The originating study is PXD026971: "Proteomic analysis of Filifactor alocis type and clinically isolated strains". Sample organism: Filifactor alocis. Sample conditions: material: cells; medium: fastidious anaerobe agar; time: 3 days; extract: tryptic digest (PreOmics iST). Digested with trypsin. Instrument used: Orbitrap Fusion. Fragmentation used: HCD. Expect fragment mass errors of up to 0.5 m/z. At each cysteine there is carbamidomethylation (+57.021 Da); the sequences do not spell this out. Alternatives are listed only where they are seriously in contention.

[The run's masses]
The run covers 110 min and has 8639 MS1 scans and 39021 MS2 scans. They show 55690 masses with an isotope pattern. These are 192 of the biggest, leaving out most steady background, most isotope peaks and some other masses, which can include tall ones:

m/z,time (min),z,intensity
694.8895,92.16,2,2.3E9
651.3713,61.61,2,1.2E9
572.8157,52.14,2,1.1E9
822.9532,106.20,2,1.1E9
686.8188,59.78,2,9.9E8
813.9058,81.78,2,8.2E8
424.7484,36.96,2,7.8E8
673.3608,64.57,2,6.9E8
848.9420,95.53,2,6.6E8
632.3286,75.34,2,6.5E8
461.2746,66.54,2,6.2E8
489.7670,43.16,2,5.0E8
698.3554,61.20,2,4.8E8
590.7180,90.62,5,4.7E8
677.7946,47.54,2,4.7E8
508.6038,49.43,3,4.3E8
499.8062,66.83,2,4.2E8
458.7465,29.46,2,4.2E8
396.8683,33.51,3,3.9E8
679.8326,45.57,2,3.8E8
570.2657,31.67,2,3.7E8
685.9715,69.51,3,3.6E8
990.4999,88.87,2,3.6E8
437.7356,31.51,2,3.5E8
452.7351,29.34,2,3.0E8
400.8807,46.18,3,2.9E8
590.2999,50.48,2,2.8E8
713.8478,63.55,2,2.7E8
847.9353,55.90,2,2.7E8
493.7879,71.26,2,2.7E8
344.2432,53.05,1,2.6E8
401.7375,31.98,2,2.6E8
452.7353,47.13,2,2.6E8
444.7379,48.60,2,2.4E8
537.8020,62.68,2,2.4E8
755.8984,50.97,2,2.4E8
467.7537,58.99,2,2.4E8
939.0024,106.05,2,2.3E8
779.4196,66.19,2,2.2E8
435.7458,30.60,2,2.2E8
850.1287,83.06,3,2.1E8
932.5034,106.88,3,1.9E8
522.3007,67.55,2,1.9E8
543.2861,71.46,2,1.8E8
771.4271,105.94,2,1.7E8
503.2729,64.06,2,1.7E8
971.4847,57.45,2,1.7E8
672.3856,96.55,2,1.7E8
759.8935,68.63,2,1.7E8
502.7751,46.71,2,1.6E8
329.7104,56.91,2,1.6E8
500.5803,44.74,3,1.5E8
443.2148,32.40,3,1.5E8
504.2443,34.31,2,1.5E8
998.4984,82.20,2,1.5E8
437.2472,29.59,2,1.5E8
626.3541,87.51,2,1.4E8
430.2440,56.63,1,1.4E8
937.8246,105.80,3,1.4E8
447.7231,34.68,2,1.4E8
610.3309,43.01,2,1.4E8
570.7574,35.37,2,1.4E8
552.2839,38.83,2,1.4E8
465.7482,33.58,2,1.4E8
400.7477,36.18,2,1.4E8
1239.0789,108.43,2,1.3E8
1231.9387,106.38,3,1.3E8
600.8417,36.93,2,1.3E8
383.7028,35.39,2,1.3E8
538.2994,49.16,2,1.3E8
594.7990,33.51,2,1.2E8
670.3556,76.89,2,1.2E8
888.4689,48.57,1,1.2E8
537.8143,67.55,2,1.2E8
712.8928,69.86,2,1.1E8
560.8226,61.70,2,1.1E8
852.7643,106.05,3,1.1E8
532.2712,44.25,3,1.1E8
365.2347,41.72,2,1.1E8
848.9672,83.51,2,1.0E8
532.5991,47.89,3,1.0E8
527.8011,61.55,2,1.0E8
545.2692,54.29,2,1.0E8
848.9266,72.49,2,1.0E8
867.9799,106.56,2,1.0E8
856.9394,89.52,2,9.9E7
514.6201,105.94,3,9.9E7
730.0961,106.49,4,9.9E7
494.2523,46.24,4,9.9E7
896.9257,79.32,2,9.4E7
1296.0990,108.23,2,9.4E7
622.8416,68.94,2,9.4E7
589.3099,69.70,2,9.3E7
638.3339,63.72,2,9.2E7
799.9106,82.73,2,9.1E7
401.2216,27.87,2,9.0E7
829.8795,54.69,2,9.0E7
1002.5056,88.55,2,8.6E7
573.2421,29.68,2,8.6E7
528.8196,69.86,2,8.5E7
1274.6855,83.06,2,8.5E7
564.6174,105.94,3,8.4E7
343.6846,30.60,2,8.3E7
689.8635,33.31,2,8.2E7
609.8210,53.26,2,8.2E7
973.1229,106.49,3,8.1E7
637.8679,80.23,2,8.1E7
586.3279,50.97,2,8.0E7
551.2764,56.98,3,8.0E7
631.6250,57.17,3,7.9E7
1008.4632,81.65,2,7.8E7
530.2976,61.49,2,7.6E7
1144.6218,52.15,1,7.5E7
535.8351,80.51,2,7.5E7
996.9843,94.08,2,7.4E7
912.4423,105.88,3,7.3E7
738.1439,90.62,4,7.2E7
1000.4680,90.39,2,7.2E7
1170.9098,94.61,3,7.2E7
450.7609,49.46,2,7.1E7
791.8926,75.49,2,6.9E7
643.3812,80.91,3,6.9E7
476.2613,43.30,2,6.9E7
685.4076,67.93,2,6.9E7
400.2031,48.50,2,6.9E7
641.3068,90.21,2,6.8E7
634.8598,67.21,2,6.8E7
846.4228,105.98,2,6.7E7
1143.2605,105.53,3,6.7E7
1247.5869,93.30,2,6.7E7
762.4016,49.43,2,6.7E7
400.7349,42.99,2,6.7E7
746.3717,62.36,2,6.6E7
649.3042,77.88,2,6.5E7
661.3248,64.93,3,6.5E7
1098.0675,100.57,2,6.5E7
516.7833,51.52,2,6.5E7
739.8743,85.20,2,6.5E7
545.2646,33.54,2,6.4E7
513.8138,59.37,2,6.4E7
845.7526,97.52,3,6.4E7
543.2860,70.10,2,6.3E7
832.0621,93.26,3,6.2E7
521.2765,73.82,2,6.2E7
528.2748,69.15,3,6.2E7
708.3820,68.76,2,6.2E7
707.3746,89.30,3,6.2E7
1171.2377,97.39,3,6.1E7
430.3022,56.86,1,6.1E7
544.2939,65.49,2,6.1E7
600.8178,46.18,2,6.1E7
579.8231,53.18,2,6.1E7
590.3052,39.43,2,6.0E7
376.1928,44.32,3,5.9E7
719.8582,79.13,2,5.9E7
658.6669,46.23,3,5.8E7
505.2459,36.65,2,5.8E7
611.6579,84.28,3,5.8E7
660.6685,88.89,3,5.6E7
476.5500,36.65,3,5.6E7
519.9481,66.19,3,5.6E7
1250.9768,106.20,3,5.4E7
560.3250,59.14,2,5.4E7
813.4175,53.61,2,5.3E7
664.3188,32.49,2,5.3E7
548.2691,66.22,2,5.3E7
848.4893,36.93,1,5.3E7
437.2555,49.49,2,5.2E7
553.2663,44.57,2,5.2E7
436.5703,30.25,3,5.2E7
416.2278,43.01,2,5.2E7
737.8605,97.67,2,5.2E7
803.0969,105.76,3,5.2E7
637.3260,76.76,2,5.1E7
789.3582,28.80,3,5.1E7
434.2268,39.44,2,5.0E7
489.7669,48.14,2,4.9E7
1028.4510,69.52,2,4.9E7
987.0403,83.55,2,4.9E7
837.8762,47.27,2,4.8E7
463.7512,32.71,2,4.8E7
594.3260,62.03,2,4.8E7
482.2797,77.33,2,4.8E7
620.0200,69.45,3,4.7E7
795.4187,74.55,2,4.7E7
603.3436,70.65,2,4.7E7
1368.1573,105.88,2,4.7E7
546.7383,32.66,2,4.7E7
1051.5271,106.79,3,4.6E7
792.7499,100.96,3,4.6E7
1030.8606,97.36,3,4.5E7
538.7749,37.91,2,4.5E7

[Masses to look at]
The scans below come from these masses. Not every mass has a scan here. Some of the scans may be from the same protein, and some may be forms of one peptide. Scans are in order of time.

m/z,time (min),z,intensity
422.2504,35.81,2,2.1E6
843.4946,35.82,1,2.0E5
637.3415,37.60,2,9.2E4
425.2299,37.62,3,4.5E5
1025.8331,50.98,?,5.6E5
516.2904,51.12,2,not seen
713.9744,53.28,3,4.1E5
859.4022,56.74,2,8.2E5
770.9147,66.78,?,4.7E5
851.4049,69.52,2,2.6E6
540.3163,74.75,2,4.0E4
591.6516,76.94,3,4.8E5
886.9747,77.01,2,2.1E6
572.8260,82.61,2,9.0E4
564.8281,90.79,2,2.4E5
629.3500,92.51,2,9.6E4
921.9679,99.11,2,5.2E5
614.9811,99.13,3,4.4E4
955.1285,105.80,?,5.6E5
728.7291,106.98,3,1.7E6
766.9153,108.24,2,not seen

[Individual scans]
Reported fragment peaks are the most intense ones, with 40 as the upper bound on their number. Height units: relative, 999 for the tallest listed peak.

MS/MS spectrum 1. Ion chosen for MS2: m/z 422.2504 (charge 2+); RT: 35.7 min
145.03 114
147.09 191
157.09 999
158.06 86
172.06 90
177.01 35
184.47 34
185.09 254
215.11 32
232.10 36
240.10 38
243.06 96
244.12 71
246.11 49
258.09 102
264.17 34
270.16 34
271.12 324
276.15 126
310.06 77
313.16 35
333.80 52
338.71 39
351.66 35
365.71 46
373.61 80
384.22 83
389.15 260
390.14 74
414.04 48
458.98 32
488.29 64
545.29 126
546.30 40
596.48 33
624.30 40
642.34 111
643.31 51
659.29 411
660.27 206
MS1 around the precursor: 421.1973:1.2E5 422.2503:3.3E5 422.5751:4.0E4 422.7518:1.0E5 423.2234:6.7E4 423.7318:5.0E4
Best candidate: AINGVLEK - 99%
Fragment ions:
- 157.09: a2
- 659.29: y6
- 271.12: a3
- 389.15: y3
- 185.09: b2
- 660.27: y6 iso1
- 147.09: y1
- 545.29: y5
- 276.15: y2
- 642.34: y6-NH3
- 258.09: y2-H2O
- 390.14: y3 iso1
- 488.29: y4
- 643.31: y6-NH3 iso1
- 546.30: y5 iso1

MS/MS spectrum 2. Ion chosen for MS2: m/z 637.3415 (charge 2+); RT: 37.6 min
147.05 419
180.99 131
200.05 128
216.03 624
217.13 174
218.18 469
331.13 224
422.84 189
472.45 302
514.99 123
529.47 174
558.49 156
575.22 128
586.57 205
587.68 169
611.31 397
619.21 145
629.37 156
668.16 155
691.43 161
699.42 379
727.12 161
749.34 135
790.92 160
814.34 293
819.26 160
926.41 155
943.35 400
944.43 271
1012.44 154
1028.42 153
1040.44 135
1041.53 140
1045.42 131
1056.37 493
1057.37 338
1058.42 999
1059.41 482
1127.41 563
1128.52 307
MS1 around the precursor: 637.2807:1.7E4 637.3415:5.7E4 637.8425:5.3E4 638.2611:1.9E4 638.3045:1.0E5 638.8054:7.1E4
Best candidate: SQDEDIRVIAK - 99%
Fragment ions:
- 1058.42: y9
- 216.03: b2
- 1127.41: b10
- 1056.37: b9
- 1059.41: y9 iso1
- 218.18: y2
- 147.05: y1
- 943.35: y8 or b8
- 699.42: y6
- 1057.37: b9 iso1
- 1128.52: b10 iso1
- 472.45: y8^2+ or b8^2+
- 814.34: y7
- 331.13: y3 or b3
- 422.84: b7^2+
- 926.41: b8-NH3 or y8-NH3
- 1028.42: a9
- 1041.53: y9-NH3
- 1040.44: y9-H2O
- 575.22: b5
- 200.05: y2-H2O

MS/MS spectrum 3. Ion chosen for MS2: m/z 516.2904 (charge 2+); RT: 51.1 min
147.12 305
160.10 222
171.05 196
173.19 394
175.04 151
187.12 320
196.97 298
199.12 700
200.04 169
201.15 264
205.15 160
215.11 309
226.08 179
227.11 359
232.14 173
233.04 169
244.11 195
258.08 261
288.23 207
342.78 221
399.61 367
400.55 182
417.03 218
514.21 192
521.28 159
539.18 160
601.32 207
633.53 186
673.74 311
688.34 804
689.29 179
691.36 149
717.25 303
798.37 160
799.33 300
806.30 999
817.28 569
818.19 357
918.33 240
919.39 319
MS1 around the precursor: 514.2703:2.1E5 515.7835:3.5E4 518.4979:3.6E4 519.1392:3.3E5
Best candidate: LTESAIELR - 99%
Fragment ions:
- 688.34: y6
- 817.28: y7
- 818.19: y7 iso1
- 187.12: a2
- 215.11: b2
- 196.97: b2-H2O
- 918.33: y8
- 417.03: y3
- 288.23: y2
- 601.32: y5
- 689.29: y6 iso1
- 175.04: y1

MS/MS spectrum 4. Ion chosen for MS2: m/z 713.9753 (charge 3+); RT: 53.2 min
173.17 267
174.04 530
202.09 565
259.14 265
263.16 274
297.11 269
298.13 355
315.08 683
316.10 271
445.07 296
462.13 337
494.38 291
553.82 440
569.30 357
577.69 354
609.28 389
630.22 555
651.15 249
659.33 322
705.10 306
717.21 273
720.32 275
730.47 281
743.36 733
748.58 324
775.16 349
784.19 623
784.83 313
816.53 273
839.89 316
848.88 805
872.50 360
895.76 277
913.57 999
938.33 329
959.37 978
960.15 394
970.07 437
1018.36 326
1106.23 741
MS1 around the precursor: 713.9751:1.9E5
Best candidate: NSLEEADFQM(ox)SELSCHAR - 99%
Fragment ions:
- 913.57: y15^2+
- 959.37: y8
- 848.88: y14^2+
- 743.36: y6
- 315.08: b3
- 784.19: y13^2+
- 202.09: b2
- 630.22: y5
- 174.04: a2
- 553.82: y9^2+
- 970.07: y16^2+
- 872.50: y7
- 298.13: b3-NH3
- 748.58: y12^2+
- 297.11: b3-H2O

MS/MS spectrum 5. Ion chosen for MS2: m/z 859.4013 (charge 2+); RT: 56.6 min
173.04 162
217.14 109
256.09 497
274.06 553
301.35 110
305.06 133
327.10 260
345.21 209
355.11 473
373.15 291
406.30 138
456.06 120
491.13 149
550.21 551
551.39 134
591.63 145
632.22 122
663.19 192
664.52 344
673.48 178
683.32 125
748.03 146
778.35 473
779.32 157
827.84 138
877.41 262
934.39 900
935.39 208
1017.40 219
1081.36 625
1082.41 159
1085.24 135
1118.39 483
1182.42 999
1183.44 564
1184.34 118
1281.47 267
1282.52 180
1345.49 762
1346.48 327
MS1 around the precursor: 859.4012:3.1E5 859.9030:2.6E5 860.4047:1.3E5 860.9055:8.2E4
Best candidate: GDTVYTM(ox)GVDIGSTASK - 99%
Fragment ions:
- 1182.42: y12
- 934.39: y10
- 1345.49: y13
- 1081.36: y11
- 1183.44: y12 iso1
- 274.06: b3
- 550.21: y6
- 256.09: b3-H2O
- 355.11: b4-H2O
- 778.35: y8
- 1346.48: y13 iso1
- 373.15: b4
- 877.41: y9
- 345.21: a4
- 935.39: y10 iso1
- 663.19: y7
- 673.48: y13^2+
- 173.04: b2
- 1082.41: y11 iso1
- 779.32: y8 iso1
- 591.63: y12^2+
- 406.30: y4
- 551.39: y6 iso1
- 305.06: y3
- 217.14: y2-NH3

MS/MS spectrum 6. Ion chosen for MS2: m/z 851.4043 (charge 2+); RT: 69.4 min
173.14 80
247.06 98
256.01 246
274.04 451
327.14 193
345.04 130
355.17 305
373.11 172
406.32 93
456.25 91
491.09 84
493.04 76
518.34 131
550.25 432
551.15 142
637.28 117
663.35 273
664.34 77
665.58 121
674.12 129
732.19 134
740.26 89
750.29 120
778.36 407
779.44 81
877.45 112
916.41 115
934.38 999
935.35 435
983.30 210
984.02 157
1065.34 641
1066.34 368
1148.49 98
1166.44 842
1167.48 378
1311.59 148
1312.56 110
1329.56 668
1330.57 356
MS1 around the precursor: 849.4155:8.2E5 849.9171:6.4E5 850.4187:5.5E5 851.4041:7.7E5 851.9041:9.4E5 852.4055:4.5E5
Compared with scan 5, this peptide measures about 15.99 Da lighter. Recurring here: scan 5's b3, b4, y4, y6, y7, y8, y9 and y10. Shifted by that mass, divided by the ion's charge: scan 5's y11 to 1065.34, y12 to 1166.44, y13 to 1329.56, y13^2+ to 665.58.
Best candidate: GDTVYTMGVDIGSTASK - 99%
Fragment ions:
- 934.38: y10
- 1166.44: y12
- 1329.56: y13
- 1065.34: y11
- 274.04: b3
- 935.35: y10 iso1
- 550.25: y6
- 778.36: y8
- 1167.48: y12 iso1
- 1066.34: y11 iso1
- 1330.57: y13 iso1
- 355.17: b4-H2O
- 663.35: y7
- 256.01: b3-H2O
- 373.11: b4
- 1311.59: y13-H2O
- 551.15: y6 iso1
- 345.04: a4
- 665.58: y13^2+
- 750.29: b7-H2O
- 637.28: b6
- 916.41: y10-H2O
- 877.45: y9
- 1148.49: y12-H2O
- 406.32: y4
- 740.26: a7
- 779.44: y8 iso1
- 173.14: b2
- 664.34: y7 iso1
- 493.04: y5

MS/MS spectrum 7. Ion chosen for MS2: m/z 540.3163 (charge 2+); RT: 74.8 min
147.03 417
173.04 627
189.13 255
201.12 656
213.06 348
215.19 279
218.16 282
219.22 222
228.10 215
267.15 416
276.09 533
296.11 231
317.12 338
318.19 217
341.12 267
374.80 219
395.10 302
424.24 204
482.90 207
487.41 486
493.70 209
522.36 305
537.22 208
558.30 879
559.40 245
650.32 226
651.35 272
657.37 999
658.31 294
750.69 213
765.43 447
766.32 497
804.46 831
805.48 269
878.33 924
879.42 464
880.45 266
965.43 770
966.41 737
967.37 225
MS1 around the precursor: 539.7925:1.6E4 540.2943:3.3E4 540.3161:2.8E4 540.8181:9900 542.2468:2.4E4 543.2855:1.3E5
Best candidate: AGFFVAGIVAK - 99%
Fragment ions:
- 657.37: y7
- 558.30: y6
- 804.46: y8
- 201.12: y2-NH3
- 276.09: b3
- 487.41: y5
- 147.03: y1
- 317.12: y3
- 522.36: b5
- 658.31: y7 iso1
- 218.16: y2
- 805.48: y8 iso1
- 559.40: y6 iso1
- 650.32: b7

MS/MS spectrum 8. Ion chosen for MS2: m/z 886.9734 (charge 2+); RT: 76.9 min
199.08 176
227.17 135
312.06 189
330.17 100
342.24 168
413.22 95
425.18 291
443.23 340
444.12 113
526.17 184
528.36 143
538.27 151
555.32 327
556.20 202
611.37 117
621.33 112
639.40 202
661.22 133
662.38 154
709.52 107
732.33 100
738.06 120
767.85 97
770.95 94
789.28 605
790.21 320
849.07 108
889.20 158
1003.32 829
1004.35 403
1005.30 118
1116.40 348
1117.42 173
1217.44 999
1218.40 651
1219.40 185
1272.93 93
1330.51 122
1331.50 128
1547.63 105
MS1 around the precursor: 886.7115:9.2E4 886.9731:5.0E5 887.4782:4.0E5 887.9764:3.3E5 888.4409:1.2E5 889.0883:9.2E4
Best candidate: ILDTITIDVGAGTSGPSR - 99%
Fragment ions:
- 1217.44: y13
- 1003.32: y11
- 1218.40: y13 iso1
- 789.28: y9
- 1004.35: y11 iso1
- 1116.40: y12
- 443.23: b4
- 790.21: y9 iso1
- 425.18: b4-H2O
- 639.40: b6-H2O
- 199.08: a2
- 1117.42: y12 iso1
- 342.24: b3
- 538.27: b5-H2O
- 528.36: a5
- 227.17: b2
- 661.22: y7
- 1331.50: y14 iso1
- 1330.51: y14
- 444.12: b4 iso1
- 732.33: y8

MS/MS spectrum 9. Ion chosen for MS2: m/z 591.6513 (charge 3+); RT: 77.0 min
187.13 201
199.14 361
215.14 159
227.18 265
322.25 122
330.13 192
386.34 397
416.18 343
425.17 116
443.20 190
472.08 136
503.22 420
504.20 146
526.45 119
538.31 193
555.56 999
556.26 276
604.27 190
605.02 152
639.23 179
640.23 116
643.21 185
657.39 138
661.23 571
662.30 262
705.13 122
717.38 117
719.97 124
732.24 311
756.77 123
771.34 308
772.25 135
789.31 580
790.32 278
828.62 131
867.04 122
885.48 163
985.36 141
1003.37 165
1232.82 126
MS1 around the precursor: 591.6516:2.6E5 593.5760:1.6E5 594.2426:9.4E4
The same neutral mass as scan 8, in a different charge state and at about the same time. Shared peaks include scan 8's b2, b4, y7, y8, y9 and y11.
Best candidate: ILDTITIDVGAGTSGPSR - 99%
Fragment ions:
- 789.31: y9
- 661.23: y7
- 503.22: y5
- 199.14: a2
- 416.18: y4
- 732.24: y8
- 790.32: y9 iso1
- 556.26: b5
- 227.18: b2
- 662.30: y7 iso1
- 538.31: b5-H2O
- 604.27: y6
- 443.20: b4
- 643.21: y7-H2O
- 639.23: b6-H2O
- 1003.37: y11
- 885.48: b8
- 504.20: y5 iso1
- 657.39: b6
- 756.77: b16^2+
- 425.17: b4-H2O

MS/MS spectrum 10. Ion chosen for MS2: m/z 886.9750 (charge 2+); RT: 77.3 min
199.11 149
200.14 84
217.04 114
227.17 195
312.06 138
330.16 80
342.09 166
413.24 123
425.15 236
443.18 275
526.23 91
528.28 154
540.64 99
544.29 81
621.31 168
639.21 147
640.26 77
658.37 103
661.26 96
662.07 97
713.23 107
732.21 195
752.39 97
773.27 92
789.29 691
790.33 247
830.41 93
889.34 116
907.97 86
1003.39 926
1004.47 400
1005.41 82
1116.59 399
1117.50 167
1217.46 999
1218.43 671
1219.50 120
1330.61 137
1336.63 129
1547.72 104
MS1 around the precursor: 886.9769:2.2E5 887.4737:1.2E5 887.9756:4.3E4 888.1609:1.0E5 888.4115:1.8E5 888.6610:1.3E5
The same precursor as scan 8 and at about the same time. The peaks in common include that scan's b4, y7, y8, y9, y11, y12, y13 and y14.
Best candidate: ILDTITIDVGAGTSGPSR - 99%
Fragment ions:
- 1217.46: y13
- 1003.39: y11
- 789.29: y9
- 1218.43: y13 iso1
- 1004.47: y11 iso1
- 1116.59: y12
- 443.18: b4
- 790.33: y9 iso1
- 425.15: b4-H2O
- 732.21: y8
- 227.17: b2
- 1117.50: y12 iso1
- 342.09: b3
- 528.28: a5
- 199.11: a2
- 639.21: b6-H2O
- 1330.61: y14
- 752.39: b7-H2O
- 661.26: y7
- 830.41: y17^2+

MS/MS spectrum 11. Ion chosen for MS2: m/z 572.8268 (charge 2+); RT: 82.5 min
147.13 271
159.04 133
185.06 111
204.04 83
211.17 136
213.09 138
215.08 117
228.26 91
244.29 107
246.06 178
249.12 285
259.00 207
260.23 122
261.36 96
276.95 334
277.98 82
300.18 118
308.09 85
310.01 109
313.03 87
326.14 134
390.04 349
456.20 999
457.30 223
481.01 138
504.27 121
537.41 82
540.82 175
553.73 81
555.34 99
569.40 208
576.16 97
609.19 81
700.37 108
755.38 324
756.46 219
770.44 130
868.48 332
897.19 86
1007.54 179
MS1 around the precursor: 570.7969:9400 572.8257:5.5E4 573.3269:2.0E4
Best candidate: M(ox)ELWIPIVK - 99%
Fragment ions:
- 456.20: y4
- 390.04: b3
- 276.95: b2
- 868.48: y7
- 755.38: y6
- 249.12: a2
- 147.13: y1
- 457.30: y4 iso1
- 569.40: y5
- 259.00: b2-H2O
- 246.06: y2
- 159.04: imm(W)
- 576.16: b4

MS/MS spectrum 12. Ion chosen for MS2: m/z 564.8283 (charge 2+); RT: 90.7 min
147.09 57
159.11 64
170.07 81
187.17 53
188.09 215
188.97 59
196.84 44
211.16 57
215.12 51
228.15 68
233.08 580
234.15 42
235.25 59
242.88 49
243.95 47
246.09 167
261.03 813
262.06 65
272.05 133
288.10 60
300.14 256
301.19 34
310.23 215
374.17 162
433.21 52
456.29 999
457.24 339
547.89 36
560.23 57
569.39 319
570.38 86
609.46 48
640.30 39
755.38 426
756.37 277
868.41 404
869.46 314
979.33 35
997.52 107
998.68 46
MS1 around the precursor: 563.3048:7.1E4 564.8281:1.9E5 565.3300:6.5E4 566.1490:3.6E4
Relative to scan 11, the neutral mass is about 16.00 Da lighter. Recurring here: scan 11's y1, y2, y4, y5, y6 and y7. Shifted by that mass: that scan's b2 to 261.03, b3 to 374.17, b4 to 560.23.
Best candidate: MELWIPIVK - 99%
Fragment ions:
- 456.29: y4
- 261.03: b2
- 233.08: a2
- 755.38: y6
- 868.41: y7
- 457.24: y4 iso1
- 569.39: y5
- 246.09: y2
- 374.17: b3
- 997.52: y8
- 570.38: y5 iso1
- 228.15: y2-H2O
- 159.11: imm(W)
- 147.09: y1
- 560.23: b4
- 242.88: b2-H2O
- 998.68: y8 iso1

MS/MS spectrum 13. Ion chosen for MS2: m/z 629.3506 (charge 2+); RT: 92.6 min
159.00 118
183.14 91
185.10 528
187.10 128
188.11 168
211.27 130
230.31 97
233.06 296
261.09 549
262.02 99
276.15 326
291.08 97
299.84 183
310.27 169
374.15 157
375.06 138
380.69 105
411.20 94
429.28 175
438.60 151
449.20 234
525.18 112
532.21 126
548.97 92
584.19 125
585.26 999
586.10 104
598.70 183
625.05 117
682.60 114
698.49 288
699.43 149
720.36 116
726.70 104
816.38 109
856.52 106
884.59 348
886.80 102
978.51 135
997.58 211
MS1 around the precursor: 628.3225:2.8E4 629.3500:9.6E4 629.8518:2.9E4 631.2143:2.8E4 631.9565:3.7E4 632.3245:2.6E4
Against scan 12, the neutral mass is about 129.04 Da heavier. The peaks in common include that scan's b2 and b3. Shifted by that mass: scan 12's y1 to 276.15 (y2 here), y4 to 585.26 (y5 here), y5 to 698.49 (y6 here), y6 to 884.59 (y7 here), y7 to 997.58 (y8 here).
Best candidate: MELWIPIVKE - 99%
Fragment ions:
- 585.26: y5
- 261.09: b2
- 884.59: y7
- 276.15: y2
- 233.06: a2
- 698.49: y6
- 997.58: y8
- 374.15: b3
- 699.43: y6 iso1
- 532.21: a4
- 159.00: imm(W)
- 586.10: y5 iso1

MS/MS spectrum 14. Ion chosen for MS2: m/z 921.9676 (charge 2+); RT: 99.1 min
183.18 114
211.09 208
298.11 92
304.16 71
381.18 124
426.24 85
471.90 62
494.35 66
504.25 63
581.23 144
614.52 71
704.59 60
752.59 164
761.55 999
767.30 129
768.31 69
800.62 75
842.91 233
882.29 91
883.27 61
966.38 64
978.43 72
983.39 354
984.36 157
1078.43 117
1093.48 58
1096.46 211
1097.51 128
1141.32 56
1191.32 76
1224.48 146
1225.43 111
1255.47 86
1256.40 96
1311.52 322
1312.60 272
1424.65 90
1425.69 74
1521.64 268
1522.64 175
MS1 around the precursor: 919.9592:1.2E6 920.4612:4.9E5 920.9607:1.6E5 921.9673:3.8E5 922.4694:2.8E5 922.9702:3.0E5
Best candidate: GTYPLSQLTDWSISFK - 99%
Fragment ions:
- 761.55: y13^2+
- 983.39: y8
- 1311.52: y11
- 1312.60: y11 iso1
- 1521.64: y13
- 842.91: y14^2+
- 1096.46: y9
- 1522.64: y13 iso1
- 984.36: y8 iso1
- 1224.48: y10
- 581.23: y5
- 767.30: y6
- 1097.51: y9 iso1
- 381.18: y3
- 1078.43: y9-H2O
- 1225.43: y10 iso1
- 882.29: y7
- 1424.65: y12
- 1425.69: y12 iso1
- 304.16: b3-H2O
- 768.31: y6 iso1
- 494.35: y4
- 966.38: y8-NH3
- 504.25: a5
- 883.27: y7 iso1

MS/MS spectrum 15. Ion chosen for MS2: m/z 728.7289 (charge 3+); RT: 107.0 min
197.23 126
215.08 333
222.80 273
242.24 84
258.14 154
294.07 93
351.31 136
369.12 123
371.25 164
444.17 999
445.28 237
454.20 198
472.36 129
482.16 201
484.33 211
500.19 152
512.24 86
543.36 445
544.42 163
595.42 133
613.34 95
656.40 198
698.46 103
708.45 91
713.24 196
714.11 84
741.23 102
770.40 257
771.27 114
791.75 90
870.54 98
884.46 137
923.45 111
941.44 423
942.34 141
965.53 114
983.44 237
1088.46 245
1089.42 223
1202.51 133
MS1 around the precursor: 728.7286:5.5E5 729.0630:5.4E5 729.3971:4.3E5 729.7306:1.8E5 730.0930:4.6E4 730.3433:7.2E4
Best candidate: EISGILLQELFGNGGIVPGDR - 99%
Fragment ions:
- 444.17: y4
- 543.36: y5
- 941.44: y10
- 215.08: a2
- 222.80: y4^2+
- 770.40: y8
- 1088.46: y11
- 983.44: b9
- 445.28: y4 iso1
- 482.16: b5-H2O
- 656.40: y6
- 713.24: y7
- 544.42: y5 iso1
- 500.19: b5
- 942.34: y10 iso1
- 884.46: y9
- 369.12: b4-H2O
- 771.27: y8 iso1
- 965.53: b9-H2O
- 923.45: y10-H2O
- 613.34: b6
- 714.11: y7 iso1

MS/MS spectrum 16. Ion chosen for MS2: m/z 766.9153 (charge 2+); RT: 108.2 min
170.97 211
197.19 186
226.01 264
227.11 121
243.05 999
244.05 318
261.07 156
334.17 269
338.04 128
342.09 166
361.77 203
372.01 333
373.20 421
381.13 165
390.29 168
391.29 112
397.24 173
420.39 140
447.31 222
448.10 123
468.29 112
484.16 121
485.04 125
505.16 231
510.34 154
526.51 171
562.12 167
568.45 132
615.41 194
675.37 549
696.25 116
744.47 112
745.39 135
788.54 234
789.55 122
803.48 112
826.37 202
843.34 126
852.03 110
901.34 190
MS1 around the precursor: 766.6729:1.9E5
Best candidate: VAYLLDILQNEEL - 99%
Fragment ions:
- 243.05: y2-H2O
- 675.37: b6
- 334.17: b3
- 788.54: b7
- 447.31: b4
- 170.97: b2
- 901.34: b8
- 390.29: y3
- 261.07: y2
- 745.39: y6
- 789.55: b7 iso1

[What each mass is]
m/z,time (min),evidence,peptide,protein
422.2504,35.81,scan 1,AINGVLEK,hgdC
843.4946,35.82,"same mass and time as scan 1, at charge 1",AINGVLEK,hgdC
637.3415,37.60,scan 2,SQDEDIRVIAK,Tetratricopeptide repeat protein (D6GT16)
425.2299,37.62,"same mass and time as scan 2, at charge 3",SQDEDIRVIAK,Tetratricopeptide repeat protein (D6GT16)
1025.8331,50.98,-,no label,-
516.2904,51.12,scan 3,LTESAIELR,"Transcriptional regulator, effector binding domain protein (D6GSH9)"
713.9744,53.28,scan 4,NSLEEADFQM(ox)SELSCHAR,hgdC
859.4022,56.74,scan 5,GDTVYTM(ox)GVDIGSTASK,hgdC
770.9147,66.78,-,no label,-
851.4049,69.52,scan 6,GDTVYTMGVDIGSTASK,hgdC
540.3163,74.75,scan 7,AGFFVAGIVAK,"Transcriptional regulator, effector binding domain protein (D6GSH9)"
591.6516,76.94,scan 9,ILDTITIDVGAGTSGPSR,hgdC
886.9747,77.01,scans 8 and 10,ILDTITIDVGAGTSGPSR,hgdC
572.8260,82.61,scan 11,M(ox)ELWIPIVK,"Transcriptional regulator, effector binding domain protein (D6GSH9)"
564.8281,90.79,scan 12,MELWIPIVK,"Transcriptional regulator, effector binding domain protein (D6GSH9)"
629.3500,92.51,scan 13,MELWIPIVKE,"Transcriptional regulator, effector binding domain protein (D6GSH9)"
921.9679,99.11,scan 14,GTYPLSQLTDWSISFK,Tetratricopeptide repeat protein (D6GT16)
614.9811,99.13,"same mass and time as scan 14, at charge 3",GTYPLSQLTDWSISFK,Tetratricopeptide repeat protein (D6GT16)
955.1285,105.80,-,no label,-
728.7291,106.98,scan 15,EISGILLQELFGNGGIVPGDR,Tetratricopeptide repeat protein (D6GT16)
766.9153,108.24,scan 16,VAYLLDILQNEEL,Tetratricopeptide repeat protein (D6GT16)

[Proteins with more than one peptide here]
- Scans 1, 4, 5, 6, 8, 9 and 10: 4 peptides of (R)-2-hydroxyglutaryl-CoA dehydratase activator (hgdC, D6GTN4). These scans cover residues 2-18, 28-53 and 72-89 of its 269 residues.
- Scans 2, 14, 15 and 16: 4 peptides of Tetratricopeptide repeat protein (HMPREF0389_01253, D6GT16). These scans cover residues 514-524, 552-588 and 596-608 of its 608 residues.
- Scans 3, 7, 11, 12 and 13: 4 peptides of Transcriptional regulator, effector binding domain protein (HMPREF0389_00537, D6GSH9). These scans cover residues 59-67, 135-145 and 271-280 of its 280 residues.